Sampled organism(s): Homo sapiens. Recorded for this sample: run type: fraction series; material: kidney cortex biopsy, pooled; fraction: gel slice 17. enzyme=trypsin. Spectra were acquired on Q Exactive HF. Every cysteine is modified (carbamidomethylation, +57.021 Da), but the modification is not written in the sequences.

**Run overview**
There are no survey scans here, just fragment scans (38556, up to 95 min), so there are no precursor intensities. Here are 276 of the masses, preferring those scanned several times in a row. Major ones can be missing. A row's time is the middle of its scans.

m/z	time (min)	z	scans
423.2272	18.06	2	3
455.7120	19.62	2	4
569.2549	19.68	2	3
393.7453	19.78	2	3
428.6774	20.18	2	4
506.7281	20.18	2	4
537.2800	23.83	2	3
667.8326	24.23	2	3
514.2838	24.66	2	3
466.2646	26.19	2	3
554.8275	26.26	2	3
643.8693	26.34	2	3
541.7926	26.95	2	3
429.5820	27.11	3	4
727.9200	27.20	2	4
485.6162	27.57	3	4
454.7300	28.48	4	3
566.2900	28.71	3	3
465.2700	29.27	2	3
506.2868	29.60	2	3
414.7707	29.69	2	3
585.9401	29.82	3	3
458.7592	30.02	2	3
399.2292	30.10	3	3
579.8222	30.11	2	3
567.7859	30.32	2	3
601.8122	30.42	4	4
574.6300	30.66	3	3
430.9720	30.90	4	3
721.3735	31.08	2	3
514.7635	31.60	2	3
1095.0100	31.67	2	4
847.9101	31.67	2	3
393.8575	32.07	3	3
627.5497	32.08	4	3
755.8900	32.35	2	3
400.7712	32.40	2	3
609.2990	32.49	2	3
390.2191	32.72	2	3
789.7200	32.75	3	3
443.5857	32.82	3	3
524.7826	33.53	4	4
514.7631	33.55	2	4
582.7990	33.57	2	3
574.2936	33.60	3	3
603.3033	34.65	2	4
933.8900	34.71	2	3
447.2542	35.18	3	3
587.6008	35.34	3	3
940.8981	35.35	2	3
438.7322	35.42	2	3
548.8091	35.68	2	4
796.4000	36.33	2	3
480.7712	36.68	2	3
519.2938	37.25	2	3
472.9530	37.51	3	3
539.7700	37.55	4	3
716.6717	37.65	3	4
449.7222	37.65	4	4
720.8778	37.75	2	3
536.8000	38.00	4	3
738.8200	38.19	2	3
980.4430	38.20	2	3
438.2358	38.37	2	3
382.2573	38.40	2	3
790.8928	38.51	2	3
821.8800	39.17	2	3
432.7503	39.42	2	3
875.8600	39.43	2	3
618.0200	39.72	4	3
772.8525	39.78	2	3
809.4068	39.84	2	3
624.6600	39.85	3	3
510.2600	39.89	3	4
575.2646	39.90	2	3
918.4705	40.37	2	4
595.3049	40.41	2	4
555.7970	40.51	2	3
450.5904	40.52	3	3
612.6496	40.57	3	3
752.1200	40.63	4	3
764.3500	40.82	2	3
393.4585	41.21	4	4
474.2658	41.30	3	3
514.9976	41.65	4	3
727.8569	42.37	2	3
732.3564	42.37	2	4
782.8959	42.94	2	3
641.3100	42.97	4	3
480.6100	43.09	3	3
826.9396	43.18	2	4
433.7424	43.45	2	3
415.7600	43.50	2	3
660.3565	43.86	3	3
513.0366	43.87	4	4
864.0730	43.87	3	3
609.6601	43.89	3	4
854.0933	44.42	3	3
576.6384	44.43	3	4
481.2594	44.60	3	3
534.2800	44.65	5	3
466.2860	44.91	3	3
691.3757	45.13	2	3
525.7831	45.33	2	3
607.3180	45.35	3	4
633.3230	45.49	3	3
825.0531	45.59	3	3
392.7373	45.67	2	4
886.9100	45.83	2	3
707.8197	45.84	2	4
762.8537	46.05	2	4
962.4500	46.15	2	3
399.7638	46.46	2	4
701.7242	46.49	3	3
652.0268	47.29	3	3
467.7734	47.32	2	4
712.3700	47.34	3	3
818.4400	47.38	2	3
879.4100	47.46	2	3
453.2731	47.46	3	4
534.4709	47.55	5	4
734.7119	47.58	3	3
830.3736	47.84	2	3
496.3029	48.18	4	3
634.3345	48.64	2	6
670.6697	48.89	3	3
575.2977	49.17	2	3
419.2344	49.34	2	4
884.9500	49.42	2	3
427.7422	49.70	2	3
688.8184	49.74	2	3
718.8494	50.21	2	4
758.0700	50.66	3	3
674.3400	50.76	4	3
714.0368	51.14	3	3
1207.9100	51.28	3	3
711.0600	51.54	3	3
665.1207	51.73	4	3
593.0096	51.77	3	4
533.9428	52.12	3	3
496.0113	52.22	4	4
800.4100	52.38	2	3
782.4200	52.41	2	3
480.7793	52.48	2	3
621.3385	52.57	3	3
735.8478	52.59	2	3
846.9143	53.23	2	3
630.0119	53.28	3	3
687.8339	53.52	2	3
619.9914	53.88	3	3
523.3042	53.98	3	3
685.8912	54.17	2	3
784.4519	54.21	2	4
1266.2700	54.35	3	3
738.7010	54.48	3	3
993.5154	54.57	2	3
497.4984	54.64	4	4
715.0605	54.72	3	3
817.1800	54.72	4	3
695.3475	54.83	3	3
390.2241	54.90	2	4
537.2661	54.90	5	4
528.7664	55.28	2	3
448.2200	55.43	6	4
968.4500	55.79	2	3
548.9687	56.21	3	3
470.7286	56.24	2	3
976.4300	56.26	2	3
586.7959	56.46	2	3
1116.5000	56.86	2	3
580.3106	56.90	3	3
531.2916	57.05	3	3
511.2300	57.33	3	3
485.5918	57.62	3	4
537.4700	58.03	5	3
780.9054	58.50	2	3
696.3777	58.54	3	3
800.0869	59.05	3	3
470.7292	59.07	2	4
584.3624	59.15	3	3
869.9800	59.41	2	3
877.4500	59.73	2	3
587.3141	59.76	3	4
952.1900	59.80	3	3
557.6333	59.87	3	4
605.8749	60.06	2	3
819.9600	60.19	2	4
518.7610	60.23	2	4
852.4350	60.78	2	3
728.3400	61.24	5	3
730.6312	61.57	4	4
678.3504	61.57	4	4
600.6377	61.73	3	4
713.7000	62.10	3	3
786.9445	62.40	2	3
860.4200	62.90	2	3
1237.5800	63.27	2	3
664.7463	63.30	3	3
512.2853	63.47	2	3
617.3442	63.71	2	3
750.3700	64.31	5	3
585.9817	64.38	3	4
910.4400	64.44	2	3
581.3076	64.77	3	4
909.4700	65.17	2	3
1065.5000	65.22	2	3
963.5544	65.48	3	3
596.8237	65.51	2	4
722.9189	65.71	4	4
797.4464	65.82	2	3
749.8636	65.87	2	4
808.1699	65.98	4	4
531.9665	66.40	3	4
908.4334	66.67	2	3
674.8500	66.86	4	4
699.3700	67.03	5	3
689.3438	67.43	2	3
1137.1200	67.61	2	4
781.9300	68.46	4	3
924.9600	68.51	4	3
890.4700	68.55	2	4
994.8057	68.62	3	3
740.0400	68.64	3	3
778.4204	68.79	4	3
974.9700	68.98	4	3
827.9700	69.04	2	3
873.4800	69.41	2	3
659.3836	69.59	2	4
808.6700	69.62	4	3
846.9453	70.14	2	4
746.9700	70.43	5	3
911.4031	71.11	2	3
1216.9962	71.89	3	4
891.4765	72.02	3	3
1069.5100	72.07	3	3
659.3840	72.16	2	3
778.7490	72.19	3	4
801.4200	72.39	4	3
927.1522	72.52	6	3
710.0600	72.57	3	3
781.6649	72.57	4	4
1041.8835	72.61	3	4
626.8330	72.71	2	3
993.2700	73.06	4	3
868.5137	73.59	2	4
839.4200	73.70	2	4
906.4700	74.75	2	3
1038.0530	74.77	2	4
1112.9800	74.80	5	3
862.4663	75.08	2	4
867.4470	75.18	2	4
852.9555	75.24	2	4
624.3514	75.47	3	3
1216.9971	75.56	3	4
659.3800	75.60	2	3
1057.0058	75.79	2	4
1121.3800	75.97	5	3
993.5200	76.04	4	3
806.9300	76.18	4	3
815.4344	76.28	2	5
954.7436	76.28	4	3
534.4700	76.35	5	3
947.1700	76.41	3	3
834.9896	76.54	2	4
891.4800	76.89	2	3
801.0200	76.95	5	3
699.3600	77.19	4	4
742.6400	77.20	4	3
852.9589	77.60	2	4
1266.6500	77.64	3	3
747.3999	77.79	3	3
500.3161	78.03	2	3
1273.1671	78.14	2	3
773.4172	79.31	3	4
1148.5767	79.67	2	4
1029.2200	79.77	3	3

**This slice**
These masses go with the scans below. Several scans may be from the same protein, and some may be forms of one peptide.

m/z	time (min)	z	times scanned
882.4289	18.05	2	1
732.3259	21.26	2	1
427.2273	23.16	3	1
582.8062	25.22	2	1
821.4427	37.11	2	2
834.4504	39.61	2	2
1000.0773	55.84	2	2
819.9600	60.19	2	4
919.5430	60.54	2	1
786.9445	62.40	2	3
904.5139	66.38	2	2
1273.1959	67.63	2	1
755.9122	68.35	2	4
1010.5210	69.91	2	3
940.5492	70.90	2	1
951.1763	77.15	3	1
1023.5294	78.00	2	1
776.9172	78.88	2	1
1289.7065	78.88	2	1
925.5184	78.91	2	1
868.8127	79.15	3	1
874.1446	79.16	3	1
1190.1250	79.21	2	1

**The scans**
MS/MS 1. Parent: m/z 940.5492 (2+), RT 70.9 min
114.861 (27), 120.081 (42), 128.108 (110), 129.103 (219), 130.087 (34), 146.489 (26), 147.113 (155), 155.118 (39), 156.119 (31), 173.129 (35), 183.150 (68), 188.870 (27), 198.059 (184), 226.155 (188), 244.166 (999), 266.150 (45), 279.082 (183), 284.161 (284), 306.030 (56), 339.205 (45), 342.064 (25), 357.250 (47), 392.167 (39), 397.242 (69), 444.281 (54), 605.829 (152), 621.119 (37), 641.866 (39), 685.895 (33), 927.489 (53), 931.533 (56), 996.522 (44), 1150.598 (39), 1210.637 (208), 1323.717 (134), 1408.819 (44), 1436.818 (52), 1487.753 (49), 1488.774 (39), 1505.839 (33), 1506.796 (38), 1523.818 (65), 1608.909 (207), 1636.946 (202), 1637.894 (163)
Shortlist:
* (ac)-LQILSLRDNDLISLPK | probable
Fragment ions:
128.11,a1
129.10,y1-H2O
130.09,y1-NH3
147.11,y1
226.16,y2-H2O
244.17,y2
266.15,b2-H2O
284.16,b2
357.25,y3
397.24,b3
444.28,y4
605.83,b10++
685.90,y12++
931.53,precursor-H2O++
996.52,y9-H2O
1210.64,b10
1323.72,b11
1408.82,a12
1436.82,b12
1505.84,b13-H2O
1506.80,b13-NH3
1523.82,b13
1636.95,b14

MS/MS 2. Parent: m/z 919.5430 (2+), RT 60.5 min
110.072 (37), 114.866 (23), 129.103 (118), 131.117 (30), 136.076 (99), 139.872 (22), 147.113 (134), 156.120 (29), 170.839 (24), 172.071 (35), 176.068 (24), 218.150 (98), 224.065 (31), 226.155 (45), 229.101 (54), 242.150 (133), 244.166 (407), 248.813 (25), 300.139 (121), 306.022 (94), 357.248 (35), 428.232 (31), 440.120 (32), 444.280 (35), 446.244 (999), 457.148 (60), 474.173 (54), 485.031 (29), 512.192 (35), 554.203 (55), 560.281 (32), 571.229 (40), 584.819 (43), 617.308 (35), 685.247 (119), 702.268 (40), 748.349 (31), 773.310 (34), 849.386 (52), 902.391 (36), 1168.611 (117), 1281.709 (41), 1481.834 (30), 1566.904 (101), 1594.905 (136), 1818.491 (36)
Compared with scan 1, the neutral mass is about 42.01 Da lighter. Shared peaks include that scan's y1, y2, y3 and y4. Shifted by that mass, divided by the ion's charge: scan 1's b2 to 242.15, b10 to 1168.61, b10++ to 584.82, b11 to 1281.71, b13 to 1481.83.
Shortlist:
* LQILSLRDNDLISLPK | probable
Fragment ions:
129.10,y1-H2O
147.11,y1
226.16,y2-H2O
242.15,b2
244.17,y2
357.25,y3
444.28,y4
584.82,b10++
1168.61,b10
1281.71,b11
1481.83,b13
1594.91,b14

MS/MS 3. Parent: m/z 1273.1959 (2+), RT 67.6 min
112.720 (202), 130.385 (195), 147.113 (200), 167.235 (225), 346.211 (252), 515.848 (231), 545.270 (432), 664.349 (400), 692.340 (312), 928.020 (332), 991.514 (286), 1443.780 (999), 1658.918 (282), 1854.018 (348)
Shortlist:
* FPGINYPVLTPNLKGFEAAVAAGAK | possible
Fragment ions:
147.11,y1
346.21,y4
545.27,internal PGINY
692.34,b6
991.51,y11
1443.78,y15
1854.02,y19

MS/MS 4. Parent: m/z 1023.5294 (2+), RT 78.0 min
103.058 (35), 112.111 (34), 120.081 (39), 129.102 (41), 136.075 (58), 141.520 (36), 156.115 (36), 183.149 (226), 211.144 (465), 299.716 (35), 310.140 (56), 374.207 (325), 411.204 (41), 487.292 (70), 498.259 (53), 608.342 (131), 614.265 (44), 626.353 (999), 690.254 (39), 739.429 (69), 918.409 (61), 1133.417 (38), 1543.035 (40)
Shortlist:
* (+26)-ALYLSDNDFEILPPDIGK | possible
Fragment ions:
120.08,imm(F)
129.10,y1-H2O
136.08,imm(Y)
183.15,a2
211.14,b2
310.14,internal PPD
374.21,b3
487.29,b4
608.34,y6-H2O
626.35,y6
739.43,y7
918.41,b8

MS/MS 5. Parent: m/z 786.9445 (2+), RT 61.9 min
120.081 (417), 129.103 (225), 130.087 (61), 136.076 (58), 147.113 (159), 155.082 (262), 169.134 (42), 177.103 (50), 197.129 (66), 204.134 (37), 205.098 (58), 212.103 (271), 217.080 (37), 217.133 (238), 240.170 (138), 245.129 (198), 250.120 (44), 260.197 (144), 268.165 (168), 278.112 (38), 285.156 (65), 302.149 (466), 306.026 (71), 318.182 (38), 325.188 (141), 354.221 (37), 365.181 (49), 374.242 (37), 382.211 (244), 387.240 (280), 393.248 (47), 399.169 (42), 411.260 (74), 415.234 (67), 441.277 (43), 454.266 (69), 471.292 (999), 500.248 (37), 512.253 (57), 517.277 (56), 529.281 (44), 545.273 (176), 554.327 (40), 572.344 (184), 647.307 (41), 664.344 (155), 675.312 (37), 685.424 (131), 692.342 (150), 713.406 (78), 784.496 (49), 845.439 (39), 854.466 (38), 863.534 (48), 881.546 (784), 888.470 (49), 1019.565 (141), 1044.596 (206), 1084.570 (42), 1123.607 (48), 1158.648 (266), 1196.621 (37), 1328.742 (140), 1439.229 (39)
Shortlist:
* FPGINYPVLTPNLK | confident
Fragment ions:
120.08,imm(F)
129.10,y1-H2O
130.09,y1-NH3
136.08,imm(Y)
147.11,y1
155.08,internal PG
169.13,internal PV-CO
197.13,internal PV
212.10,internal PN
217.13,a2
245.13,b2
250.12,internal NY-CO
260.20,y2
268.17,internal PGI
278.11,internal NY
285.16,internal GIN
302.15,b3
325.19,internal PNL
374.24,y3
382.21,internal PGIN
387.24,a4
411.26,internal PVLT
415.23,b4
441.28,y8++
454.27,y4-NH3
471.29,y4
512.25,b5-NH3
529.28,b5
545.27,internal PGINY
554.33,y5-H2O
572.34,y5
664.34,a6
675.31,b6-NH3
685.42,y6
692.34,b6
713.41,y13++
784.50,y7
863.53,y8-H2O
881.55,y8
888.47,b8
1044.60,y9
1084.57,b10-H2O
1158.65,y10
1328.74,y12

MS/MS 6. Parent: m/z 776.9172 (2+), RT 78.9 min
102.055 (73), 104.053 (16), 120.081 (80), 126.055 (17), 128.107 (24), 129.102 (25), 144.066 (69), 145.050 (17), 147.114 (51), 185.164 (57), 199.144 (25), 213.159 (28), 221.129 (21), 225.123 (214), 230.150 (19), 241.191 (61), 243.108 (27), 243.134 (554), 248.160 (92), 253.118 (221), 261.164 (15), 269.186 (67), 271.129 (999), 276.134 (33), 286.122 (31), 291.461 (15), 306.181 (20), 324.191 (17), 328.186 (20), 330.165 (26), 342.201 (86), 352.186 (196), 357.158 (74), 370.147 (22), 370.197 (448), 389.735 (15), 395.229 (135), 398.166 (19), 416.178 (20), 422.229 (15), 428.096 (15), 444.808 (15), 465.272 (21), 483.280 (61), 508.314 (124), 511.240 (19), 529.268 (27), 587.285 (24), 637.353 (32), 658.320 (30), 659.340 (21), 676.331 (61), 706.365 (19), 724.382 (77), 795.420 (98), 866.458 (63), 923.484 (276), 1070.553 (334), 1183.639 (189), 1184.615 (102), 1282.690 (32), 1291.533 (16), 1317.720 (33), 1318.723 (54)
Shortlist:
* (ac)-EVVIFGAASELFTK | likely
Fragment ions:
102.06,imm(E)
120.08,imm(F)
129.10,y1-H2O
144.07,a1
147.11,y1
185.16,internal VI-CO
199.14,internal VV
213.16,internal VI
230.15,y2-H2O
243.13,a2
248.16,y2
253.12,b2-H2O
271.13,b2
276.13,internal FGA
330.17,internal SEL
342.20,a3
352.19,b3-H2O
370.20,b3
395.23,y3
465.27,b4-H2O
483.28,b4
508.31,y4
637.35,y5
706.37,y6-H2O
724.38,y6
795.42,y7
866.46,y8
923.48,y9
1070.55,y10
1183.64,y11
1282.69,y12

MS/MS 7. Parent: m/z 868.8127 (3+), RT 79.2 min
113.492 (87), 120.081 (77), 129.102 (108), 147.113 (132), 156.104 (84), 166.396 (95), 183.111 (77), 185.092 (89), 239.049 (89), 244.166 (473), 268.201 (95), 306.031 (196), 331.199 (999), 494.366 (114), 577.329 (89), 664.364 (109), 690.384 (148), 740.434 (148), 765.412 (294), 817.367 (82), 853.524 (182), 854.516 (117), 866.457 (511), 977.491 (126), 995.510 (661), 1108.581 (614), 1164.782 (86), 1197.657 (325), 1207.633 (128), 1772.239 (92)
Shortlist:
* (+26)-IKLIDMLSEAGLSVIETTSFVSPK | probable
Fragment ions:
120.08,imm(F)
129.10,y1-H2O
147.11,y1
185.09,internal SP
244.17,y2
268.20,b2
331.20,y3
494.37,b4
577.33,y5
664.36,y6
690.38,b13-H2O++
740.43,b6
765.41,y7
853.52,b7
866.46,y8
977.49,y9-H2O
995.51,y9
1108.58,y10
1197.66,b11
1207.63,y11

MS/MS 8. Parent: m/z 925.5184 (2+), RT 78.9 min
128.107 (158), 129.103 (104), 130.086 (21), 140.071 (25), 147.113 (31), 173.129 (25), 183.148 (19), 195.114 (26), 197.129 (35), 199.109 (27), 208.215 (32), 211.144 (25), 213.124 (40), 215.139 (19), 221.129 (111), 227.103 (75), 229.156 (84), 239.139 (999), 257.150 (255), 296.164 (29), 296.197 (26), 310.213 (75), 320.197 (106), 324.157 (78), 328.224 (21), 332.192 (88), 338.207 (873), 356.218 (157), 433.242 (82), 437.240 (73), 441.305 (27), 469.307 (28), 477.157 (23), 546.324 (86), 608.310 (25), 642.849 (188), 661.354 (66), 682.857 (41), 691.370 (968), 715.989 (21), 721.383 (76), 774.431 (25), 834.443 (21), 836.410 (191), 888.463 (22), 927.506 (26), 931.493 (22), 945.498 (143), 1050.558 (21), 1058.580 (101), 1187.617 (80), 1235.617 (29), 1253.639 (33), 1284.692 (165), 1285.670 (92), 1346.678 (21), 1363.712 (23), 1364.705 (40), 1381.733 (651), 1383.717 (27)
Shortlist:
* (ac)-LTVLPPELGNLDLTGQK | likely
Fragment ions:
128.11,a1
129.10,y1-H2O
130.09,y1-NH3
147.11,y1
183.15,internal LP-CO
195.11,internal PP
197.13,internal LT-H2O
199.11,internal PE-CO
211.14,internal LP
215.14,internal LT
227.10,internal PE
229.16,a2
239.14,b2-H2O
257.15,b2
310.21,internal VLP
324.16,internal PPE
328.22,a3
332.19,y3
338.21,b3-H2O
356.22,b3
433.24,y4
437.24,internal LPPE
441.31,a4
469.31,b4
546.32,y5
642.85,y12++
661.35,y6
682.86,y13-NH3++
691.37,y13++
774.43,y7
888.46,y8
945.50,y9
1058.58,y10
1187.62,y11
1284.69,y12
1363.71,y13-H2O
1364.71,y13-NH3
1381.73,y13

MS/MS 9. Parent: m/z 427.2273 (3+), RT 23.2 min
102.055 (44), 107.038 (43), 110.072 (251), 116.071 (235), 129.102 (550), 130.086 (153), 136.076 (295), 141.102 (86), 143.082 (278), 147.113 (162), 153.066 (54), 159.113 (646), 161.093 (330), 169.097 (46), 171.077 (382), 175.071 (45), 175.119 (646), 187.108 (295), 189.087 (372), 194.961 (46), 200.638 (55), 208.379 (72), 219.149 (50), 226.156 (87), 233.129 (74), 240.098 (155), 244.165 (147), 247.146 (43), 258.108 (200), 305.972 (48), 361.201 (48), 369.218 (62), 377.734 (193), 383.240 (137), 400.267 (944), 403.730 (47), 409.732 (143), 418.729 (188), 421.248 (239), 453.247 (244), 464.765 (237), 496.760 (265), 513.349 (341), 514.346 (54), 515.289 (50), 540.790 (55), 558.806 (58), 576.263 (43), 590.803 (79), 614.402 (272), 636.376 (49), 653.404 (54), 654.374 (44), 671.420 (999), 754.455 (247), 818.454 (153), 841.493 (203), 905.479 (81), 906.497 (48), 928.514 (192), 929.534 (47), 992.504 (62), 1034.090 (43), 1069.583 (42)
Shortlist:
* VSTSSM(ox)GTLPKR | confident
Fragment ions:
159.11,a2
161.09,internal ST-CO
169.10,b2-H2O
171.08,internal ST-H2O
175.07,internal SS
175.12,y1
187.11,b2
189.09,internal ST
200.64,y3++
226.16,internal PK
377.73,y7-CH4SO++
383.24,y3-NH3
400.27,y3
409.73,y7++
421.25,y8-CH4SO++
453.25,y8++
464.77,y9-CH4SO++
496.76,y9++
513.35,y4
558.81,y11-CH4SO++
590.80,y11++
614.40,y5
653.40,y6-H2O
671.42,y6
754.46,y7-CH4SO
818.45,y7
841.49,y8-CH4SO
905.48,y8
928.51,y9-CH4SO
992.50,y9

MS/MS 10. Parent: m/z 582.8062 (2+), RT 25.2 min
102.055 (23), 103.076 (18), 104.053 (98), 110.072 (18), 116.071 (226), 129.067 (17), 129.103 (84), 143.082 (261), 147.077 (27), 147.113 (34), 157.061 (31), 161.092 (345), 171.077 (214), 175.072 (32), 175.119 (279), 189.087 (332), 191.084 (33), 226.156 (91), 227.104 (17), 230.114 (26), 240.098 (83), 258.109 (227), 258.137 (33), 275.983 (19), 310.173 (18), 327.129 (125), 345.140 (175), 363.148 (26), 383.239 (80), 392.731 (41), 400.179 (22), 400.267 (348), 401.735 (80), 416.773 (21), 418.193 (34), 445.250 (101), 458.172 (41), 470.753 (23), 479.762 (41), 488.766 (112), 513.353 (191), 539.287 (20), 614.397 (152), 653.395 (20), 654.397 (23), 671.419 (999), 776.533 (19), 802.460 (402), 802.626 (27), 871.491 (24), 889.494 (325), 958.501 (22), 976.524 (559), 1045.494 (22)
Compared with scan 9, this peptide measures about 115.06 Da lighter. Recurring here: scan 9's y1, y3, y4, y5 and y6.
Shortlist:
* STSSMGTLPKR | confident
Fragment ions:
104.05,imm(M)
147.08,internal SS-CO
157.06,internal SS-H2O
161.09,a2
171.08,b2-H2O
175.07,internal SS
175.12,y1
189.09,b2
226.16,internal PK
258.11,b3-H2O
345.14,b4-H2O
363.15,b4
383.24,y3-NH3
392.73,y7-H2O++
400.27,y3
401.74,y7++
445.25,y8++
479.76,y9-H2O++
488.77,y9++
513.35,y4
539.29,y10++
614.40,y5
654.40,y6-NH3
671.42,y6
802.46,y7
889.49,y8
976.52,y9

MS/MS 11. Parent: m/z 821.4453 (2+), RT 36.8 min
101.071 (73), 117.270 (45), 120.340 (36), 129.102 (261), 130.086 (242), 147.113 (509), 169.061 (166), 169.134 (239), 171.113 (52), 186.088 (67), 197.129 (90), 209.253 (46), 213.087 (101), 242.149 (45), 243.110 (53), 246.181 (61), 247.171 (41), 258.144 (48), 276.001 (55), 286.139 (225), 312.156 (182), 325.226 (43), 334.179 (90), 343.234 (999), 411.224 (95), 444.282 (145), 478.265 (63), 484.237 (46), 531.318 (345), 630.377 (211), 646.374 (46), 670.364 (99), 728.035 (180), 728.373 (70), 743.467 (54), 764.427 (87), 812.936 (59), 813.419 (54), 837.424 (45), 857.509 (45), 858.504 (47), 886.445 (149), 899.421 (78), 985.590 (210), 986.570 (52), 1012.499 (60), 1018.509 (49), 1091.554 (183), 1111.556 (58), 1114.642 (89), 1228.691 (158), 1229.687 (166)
Shortlist:
* DGLQNEKNIVSTPVK | confident
Fragment ions:
101.07,imm(Q)
129.10,y1-H2O
130.09,y1-NH3
147.11,y1
169.13,internal PV-CO
171.11,internal GL
197.13,internal PV
242.15,internal LQ
243.11,internal QN
246.18,y2
258.14,a3
286.14,b3
343.23,y3
444.28,y4
531.32,y5
630.38,y6
670.36,y12-NH3++
743.47,y7
812.94,precursor-NH3++
857.51,y8
899.42,b8
985.59,y9
1012.50,b9
1114.64,y10
1228.69,y11
1229.69,y11 M+1

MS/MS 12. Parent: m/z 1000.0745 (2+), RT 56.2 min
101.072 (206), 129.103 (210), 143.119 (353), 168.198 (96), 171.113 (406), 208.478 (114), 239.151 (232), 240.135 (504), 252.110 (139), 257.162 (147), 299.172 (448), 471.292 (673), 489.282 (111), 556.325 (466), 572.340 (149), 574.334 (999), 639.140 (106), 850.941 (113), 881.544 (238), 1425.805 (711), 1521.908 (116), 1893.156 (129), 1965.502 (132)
Relative to scan 5, the neutral mass is about 426.26 Da heavier. Shared peaks include scan 5's y4, y5 and y8.
Shortlist:
* GIQKFPGINYPVLTPNLK | probable
Fragment ions:
101.07,imm(Q)
129.10,y1-H2O
143.12,a2
171.11,b2
257.16,internal QK
299.17,b3
471.29,y4
556.33,b5-H2O
572.34,y5
574.33,b5
881.54,y8
1425.81,y13

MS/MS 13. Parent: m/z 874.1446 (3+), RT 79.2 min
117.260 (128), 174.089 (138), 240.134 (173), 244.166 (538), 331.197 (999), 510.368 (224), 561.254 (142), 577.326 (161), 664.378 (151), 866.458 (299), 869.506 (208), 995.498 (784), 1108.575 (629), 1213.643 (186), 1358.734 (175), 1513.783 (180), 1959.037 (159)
Shortlist:
* (ac)-IKLIDMLSEAGLSVIETTSFVSPK | unlikely
Fragment ions:
244.17,y2
331.20,y3
510.37,b4
577.33,y5
664.38,y6
866.46,y8
869.51,b7
995.50,y9
1108.58,y10
1213.64,b11

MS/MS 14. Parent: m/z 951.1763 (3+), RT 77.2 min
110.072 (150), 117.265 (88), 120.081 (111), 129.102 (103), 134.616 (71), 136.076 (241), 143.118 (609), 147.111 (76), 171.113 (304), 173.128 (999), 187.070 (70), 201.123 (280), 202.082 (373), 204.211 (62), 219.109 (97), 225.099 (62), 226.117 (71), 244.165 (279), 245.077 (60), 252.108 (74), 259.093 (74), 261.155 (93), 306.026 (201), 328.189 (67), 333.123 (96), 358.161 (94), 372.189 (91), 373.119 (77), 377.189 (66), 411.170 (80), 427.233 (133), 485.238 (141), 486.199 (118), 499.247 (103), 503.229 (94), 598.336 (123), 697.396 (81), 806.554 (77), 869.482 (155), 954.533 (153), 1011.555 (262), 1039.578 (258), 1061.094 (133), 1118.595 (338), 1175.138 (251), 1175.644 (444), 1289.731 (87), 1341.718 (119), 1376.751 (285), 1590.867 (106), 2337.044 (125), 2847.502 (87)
Shortlist:
* GISNMLDVNGLFTLSHITQLVLSHNK | confident
Fragment ions:
110.07,imm(H)
120.08,imm(F)
129.10,y1-H2O
143.12,a2
147.11,y1
171.11,b2
173.13,internal IS-CO
201.12,internal IS
202.08,internal SN
225.10,internal SH
252.11,internal HN
261.16,y2
333.12,internal SNM
372.19,b4
485.24,y4
486.20,b5-NH3
503.23,b5
598.34,y5
697.40,y6
869.48,y15++
954.53,y17++
1011.56,y18++
1039.58,y9
1061.09,y19++
1118.60,y20++
1175.14,y21++
1175.64,b22-NH3++
1289.73,y11
1376.75,y12
1590.87,y14

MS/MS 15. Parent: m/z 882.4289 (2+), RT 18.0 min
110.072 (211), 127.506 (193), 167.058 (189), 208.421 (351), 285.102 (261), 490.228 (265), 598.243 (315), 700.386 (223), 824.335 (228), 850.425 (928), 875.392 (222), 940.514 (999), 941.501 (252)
Shortlist:
* HM(ox)QANPEPPKKNNDK | probable
Fragment ions:
110.07,imm(H)
285.10,b2
490.23,y4
598.24,b5
824.34,b7
850.43,precursor-CH4SO++
940.51,y8

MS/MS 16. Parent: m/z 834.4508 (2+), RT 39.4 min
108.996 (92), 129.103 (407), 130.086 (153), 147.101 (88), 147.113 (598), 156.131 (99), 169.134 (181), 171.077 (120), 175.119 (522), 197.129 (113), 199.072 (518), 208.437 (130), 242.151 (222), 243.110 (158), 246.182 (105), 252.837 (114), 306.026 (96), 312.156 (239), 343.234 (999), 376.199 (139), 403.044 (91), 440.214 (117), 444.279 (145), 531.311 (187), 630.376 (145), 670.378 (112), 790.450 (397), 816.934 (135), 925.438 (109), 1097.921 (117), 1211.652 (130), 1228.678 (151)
Against scan 11, the neutral mass is about 26.01 Da heavier. Recurring here: that scan's y1, y2, y3, y4, y5, y6 and y11. Shifted by that mass: that scan's b3 to 312.16, b8 to 925.44.
Shortlist:
* (+26)-DGLQNEKNIVSTPVK | probable
Fragment ions:
129.10,y1-H2O
130.09,y1-NH3
147.11,y1
169.13,internal PV-CO
171.08,a2
197.13,internal PV
199.07,b2
242.15,internal LQ
243.11,internal QN
246.18,y2
312.16,b3
343.23,y3
440.21,b4
444.28,y4
531.31,y5
630.38,y6
925.44,b8
1211.65,y11-NH3
1228.68,y11

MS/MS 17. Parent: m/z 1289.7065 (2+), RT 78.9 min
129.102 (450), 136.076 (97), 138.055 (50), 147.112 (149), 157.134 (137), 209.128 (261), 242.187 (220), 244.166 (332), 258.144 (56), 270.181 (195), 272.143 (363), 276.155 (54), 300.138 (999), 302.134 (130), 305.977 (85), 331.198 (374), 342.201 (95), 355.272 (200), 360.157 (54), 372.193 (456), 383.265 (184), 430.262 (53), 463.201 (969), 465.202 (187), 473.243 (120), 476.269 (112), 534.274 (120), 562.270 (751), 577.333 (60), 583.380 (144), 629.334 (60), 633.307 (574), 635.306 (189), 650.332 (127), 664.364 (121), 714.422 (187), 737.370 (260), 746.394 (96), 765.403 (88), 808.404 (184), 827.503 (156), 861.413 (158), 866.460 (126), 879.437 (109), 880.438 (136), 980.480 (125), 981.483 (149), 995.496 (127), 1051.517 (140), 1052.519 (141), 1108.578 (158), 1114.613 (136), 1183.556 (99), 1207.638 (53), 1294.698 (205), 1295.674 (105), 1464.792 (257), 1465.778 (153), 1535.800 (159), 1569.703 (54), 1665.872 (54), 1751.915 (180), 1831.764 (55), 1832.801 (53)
Compared with scan 7, this peptide measures about 26.02 Da lighter. Shared peaks include that scan's y3, y5, y6, y7, y8, y9, y10 and y11. Moved by the same mass: that scan's b2 to 242.19, b6 to 714.42, b7 to 827.50.
Shortlist:
* IKLIDMLSEAGLSVIETTSFVSPK | confident
Fragment ions:
129.10,y1-H2O
147.11,y1
242.19,b2
244.17,y2
258.14,internal GLS
331.20,y3
342.20,internal LID
355.27,b3
360.16,internal IDM
430.26,y4
473.24,internal LIDM
577.33,y5
583.38,b5
664.36,y6
714.42,b6
765.40,y7
827.50,b7
866.46,y8
995.50,y9
1108.58,y10
1114.61,b10
1207.64,y11
1294.70,y12
1464.79,y14
1751.92,y17

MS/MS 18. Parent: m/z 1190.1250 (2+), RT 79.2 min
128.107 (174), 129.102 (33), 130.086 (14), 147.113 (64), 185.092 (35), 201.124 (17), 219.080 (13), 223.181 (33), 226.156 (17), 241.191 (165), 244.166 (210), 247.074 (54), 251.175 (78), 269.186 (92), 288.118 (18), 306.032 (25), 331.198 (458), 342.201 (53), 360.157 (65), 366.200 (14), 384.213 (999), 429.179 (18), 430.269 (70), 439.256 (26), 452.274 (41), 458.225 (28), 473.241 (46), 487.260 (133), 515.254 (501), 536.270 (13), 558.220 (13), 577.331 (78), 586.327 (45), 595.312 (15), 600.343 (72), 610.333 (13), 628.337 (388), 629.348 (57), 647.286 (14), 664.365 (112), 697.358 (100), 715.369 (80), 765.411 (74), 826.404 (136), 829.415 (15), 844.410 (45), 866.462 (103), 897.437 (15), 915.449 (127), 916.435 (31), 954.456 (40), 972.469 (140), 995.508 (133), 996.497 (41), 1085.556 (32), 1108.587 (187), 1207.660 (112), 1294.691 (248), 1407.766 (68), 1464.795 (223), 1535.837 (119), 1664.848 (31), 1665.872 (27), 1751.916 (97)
Compared with scan 17, the neutral mass is about 199.16 Da lighter. Shared peaks include that scan's y7, y8, y9, y10, y11, y12, y14 and y17. Shifted by that mass: that scan's b5 to 384.21 (b3 here), b6 to 515.25 (b4 here), b7 to 628.34 (b5 here), b10 to 915.45 (b8 here).
Shortlist:
* (ac)-LIDMLSEAGLSVIETTSFVSPK | probable
Fragment ions:
128.11,a1
129.10,y1-H2O
130.09,y1-NH3
147.11,y1
185.09,internal SP
201.12,internal LS
219.08,internal DM-CO
226.16,y2-H2O
241.19,a2
244.17,y2
247.07,internal DM
251.18,b2-H2O
269.19,b2
288.12,internal SEA
331.20,y3
342.20,internal VIE
360.16,internal IDM
366.20,b3-H2O
384.21,b3
430.27,y4
473.24,internal IDML
487.26,a4
515.25,b4
577.33,y5
600.34,a5
610.33,b5-H2O
628.34,b5
664.37,y6
697.36,b6-H2O
715.37,b6
765.41,y7
826.40,b7-H2O
844.41,b7
866.46,y8
897.44,b8-H2O
915.45,b8
954.46,b9-H2O
972.47,b9
995.51,y9
1085.56,b10
1108.59,y10
1207.66,y11
1294.69,y12
1407.77,y13
1464.80,y14
1535.84,y15
1751.92,y17

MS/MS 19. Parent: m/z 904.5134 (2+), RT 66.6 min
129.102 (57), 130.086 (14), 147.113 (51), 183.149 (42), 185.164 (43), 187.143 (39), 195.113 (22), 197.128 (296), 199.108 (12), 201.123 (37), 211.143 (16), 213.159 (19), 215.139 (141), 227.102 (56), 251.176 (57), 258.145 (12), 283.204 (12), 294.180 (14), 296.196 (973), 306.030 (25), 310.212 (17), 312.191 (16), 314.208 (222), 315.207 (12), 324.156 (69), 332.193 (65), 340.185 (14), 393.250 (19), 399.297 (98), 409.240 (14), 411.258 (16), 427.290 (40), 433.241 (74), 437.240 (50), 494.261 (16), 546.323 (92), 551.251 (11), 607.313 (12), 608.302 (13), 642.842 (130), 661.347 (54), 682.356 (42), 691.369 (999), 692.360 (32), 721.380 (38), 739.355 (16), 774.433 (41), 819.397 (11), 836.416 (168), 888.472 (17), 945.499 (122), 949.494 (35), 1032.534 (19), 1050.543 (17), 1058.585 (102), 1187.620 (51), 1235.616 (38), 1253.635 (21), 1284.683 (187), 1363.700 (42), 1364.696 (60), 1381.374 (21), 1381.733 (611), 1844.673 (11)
Shortlist:
* LTVLPPELGNLDLTGQK | confident
Fragment ions:
129.10,y1-H2O
130.09,y1-NH3
147.11,y1
183.15,internal LP-CO
185.16,internal VL-CO
187.14,a2
195.11,internal PP
197.13,b2-H2O
199.11,internal PE-CO
201.12,internal TV
211.14,internal LP
213.16,internal VL
215.14,b2
227.10,internal PE
258.15,y2-NH3
296.20,b3-H2O
310.21,internal VLP
314.21,b3
324.16,internal PPE
332.19,y3
340.19,internal PEL
399.30,a4
411.26,internal TVLP
427.29,b4
433.24,y4
437.24,internal LPPE
494.26,internal PPELG
546.32,y5
608.30,internal PPELGN
642.84,y12++
661.35,y6
682.36,y13-H2O++
691.37,y13++
774.43,y7
888.47,y8
945.50,y9
1058.59,y10
1187.62,y11
1284.68,y12
1364.70,y13-NH3
1381.73,y13

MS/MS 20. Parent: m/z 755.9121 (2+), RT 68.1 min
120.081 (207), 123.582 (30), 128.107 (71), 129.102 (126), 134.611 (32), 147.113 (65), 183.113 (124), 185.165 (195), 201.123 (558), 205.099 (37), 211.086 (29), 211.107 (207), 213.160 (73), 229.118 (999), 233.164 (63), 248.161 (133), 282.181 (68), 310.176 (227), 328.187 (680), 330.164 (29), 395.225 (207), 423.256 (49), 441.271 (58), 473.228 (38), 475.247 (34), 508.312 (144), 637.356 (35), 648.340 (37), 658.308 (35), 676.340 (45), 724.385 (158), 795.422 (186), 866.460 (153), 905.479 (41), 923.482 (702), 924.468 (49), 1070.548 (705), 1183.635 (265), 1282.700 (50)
Shortlist:
* EVVIFGAASELFTK | confident
Fragment ions:
120.08,imm(F)
129.10,y1-H2O
147.11,y1
185.17,internal VI-CO
201.12,a2
205.10,internal FG
211.11,b2-H2O
213.16,internal VI
229.12,b2
248.16,y2
310.18,b3-H2O
328.19,b3
330.16,internal SEL
395.23,y3
423.26,b4-H2O
441.27,b4
508.31,y4
637.36,y5
724.39,y6
795.42,y7
866.46,y8
905.48,y9-H2O
923.48,y9
1070.55,y10
1183.64,y11
1282.70,y12

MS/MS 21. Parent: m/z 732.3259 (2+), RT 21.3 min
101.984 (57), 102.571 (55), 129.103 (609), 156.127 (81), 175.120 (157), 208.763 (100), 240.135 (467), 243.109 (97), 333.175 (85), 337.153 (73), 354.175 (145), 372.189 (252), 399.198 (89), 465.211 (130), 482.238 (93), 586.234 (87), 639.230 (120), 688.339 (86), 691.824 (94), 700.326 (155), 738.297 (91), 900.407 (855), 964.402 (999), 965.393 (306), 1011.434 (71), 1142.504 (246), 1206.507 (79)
Shortlist:
* EKNQPEVDM(ox)SDR | confident
Fragment ions:
175.12,y1
240.14,b2-H2O
243.11,internal NQ
354.18,b3-H2O
372.19,b3
482.24,b4-H2O
639.23,y5
700.33,precursor-CH4SO++
738.30,y6
900.41,y8-CH4SO
964.40,y8
1142.50,y10-CH4SO
1206.51,y10

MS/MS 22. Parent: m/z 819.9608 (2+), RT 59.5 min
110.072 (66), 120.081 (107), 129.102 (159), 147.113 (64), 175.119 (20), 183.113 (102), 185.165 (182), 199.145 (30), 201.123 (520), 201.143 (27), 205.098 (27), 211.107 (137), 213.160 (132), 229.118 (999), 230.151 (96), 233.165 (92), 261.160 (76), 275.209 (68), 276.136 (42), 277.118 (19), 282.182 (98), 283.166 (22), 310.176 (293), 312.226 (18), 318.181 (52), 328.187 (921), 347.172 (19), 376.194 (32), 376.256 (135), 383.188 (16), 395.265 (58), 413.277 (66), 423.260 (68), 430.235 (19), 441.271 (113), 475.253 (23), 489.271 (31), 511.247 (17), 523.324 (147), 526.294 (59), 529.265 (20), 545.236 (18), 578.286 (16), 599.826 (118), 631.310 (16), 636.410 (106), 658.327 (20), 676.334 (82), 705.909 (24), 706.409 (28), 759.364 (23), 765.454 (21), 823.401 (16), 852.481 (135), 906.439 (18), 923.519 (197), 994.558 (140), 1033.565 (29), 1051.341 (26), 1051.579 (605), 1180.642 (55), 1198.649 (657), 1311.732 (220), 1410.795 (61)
Relative to scan 20, the neutral mass is about 128.10 Da heavier. Shared peaks include that scan's b2, b3, b4 and y1. Moved by the same mass: scan 20's y2 to 376.26 (y3 here), y3 to 523.32 (y4 here), y4 to 636.41 (y5 here), y5 to 765.45 (y6 here), y6 to 852.48 (y7 here).
Shortlist:
* EVVIFGAASELFTKK | confident
Fragment ions:
120.08,imm(F)
129.10,y1-H2O
147.11,y1
185.17,internal VI-CO
199.15,internal VV
201.12,a2
205.10,internal FG
211.11,b2-H2O
213.16,internal VI
229.12,b2
230.15,internal TK
233.17,internal IF-CO
261.16,internal IF
275.21,y2
276.14,internal FGA
310.18,b3-H2O
312.23,internal VVI
318.18,internal IFG
328.19,b3
347.17,internal FGAA
376.26,y3
413.28,a4
423.26,b4-H2O
441.27,b4
489.27,y9-NH3++
523.32,y4
526.29,y10++
599.83,y11++
636.41,y5
705.91,y13++
706.41,y13++ M+1
765.45,y6
852.48,y7
923.52,y8
994.56,y9
1033.57,y10-H2O
1051.58,y10
1180.64,y11-H2O
1198.65,y11
1311.73,y12
1410.80,y13

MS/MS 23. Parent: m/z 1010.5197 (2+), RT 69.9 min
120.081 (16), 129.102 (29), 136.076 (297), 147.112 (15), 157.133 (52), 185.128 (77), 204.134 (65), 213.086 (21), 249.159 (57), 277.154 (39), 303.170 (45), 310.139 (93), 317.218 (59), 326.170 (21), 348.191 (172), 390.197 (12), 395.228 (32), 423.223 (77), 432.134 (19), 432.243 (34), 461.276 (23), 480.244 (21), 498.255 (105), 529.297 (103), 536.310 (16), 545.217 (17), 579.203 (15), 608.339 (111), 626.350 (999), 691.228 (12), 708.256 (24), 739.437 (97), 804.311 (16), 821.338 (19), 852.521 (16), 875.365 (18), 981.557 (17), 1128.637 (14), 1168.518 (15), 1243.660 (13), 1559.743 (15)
Shortlist:
* ALYLSDNDFEILPPDIGK | confident
Fragment ions:
120.08,imm(F)
129.10,y1-H2O
136.08,imm(Y)
147.11,y1
157.13,a2
185.13,b2
204.13,y2
213.09,internal PD
249.16,internal LY-CO
277.15,internal LY
310.14,internal PPD
317.22,y3
326.17,internal PDI
348.19,b3
423.22,internal LPPD
432.13,internal SDND
432.24,y4
461.28,b4
480.24,internal PPDIG
529.30,y5
608.34,y6-H2O
626.35,y6
739.44,y7
852.52,y8
875.37,b8-NH3
981.56,y9
1128.64,y10
1168.52,b10
1243.66,y11
1559.74,y14

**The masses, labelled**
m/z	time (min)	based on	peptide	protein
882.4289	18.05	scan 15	HM(ox)QANPEPPKKNNDK	RSU1
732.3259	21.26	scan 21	EKNQPEVDM(ox)SDR	RSU1
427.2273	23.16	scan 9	VSTSSM(ox)GTLPKR	HMGCL
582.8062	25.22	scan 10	STSSMGTLPKR	HMGCL
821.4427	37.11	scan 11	DGLQNEKNIVSTPVK	HMGCL
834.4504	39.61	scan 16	(+26)-DGLQNEKNIVSTPVK	HMGCL
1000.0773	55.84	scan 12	GIQKFPGINYPVLTPNLK	HMGCL
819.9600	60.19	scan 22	EVVIFGAASELFTKK	HMGCL
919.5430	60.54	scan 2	LQILSLRDNDLISLPK	RSU1
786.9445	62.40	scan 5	FPGINYPVLTPNLK	HMGCL
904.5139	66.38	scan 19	LTVLPPELGNLDLTGQK	RSU1
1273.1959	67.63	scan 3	FPGINYPVLTPNLKGFEAAVAAGAK (uncertain)	HMGCL, if the peptide is right
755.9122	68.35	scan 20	EVVIFGAASELFTK	HMGCL
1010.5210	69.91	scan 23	ALYLSDNDFEILPPDIGK	RSU1
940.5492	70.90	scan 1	(ac)-LQILSLRDNDLISLPK	RSU1
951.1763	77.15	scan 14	GISNMLDVNGLFTLSHITQLVLSHNK	RSU1
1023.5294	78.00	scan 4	(+26)-ALYLSDNDFEILPPDIGK (only a guess)	RSU1, if the peptide is right
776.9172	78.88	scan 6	(ac)-EVVIFGAASELFTK (uncertain)	HMGCL, if the peptide is right
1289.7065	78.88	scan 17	IKLIDMLSEAGLSVIETTSFVSPK	HMGCL
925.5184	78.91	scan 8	(ac)-LTVLPPELGNLDLTGQK (uncertain)	RSU1, if the peptide is right
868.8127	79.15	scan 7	(+26)-IKLIDMLSEAGLSVIETTSFVSPK	HMGCL
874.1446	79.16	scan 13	(ac)-IKLIDMLSEAGLSVIETTSFVSPK (only a guess)	HMGCL, if the peptide is right
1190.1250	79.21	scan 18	(ac)-LIDMLSEAGLSVIETTSFVSPK	HMGCL

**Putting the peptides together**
- Scans 1, 2, 14, 15, 19, 21 and 23: 6 peptides of Ras suppressor protein 1 (RSU1, Q15404). These scans cover residues 14-51, 138-155, 159-174, 192-208 and 249-263 of its 277 residues. Scans 4 and 8 may belong here too.
- Scans 5, 7, 9, 10, 11, 12, 16, 17, 18, 20 and 22: 9 peptides of Hydroxymethylglutaryl-CoA lyase, mitochondrial (HMGCL, P35914). These scans cover residues 21-32, 42-80, 94-111 and 123-137 of its 325 residues. Scans 3, 6 and 13 may belong here too.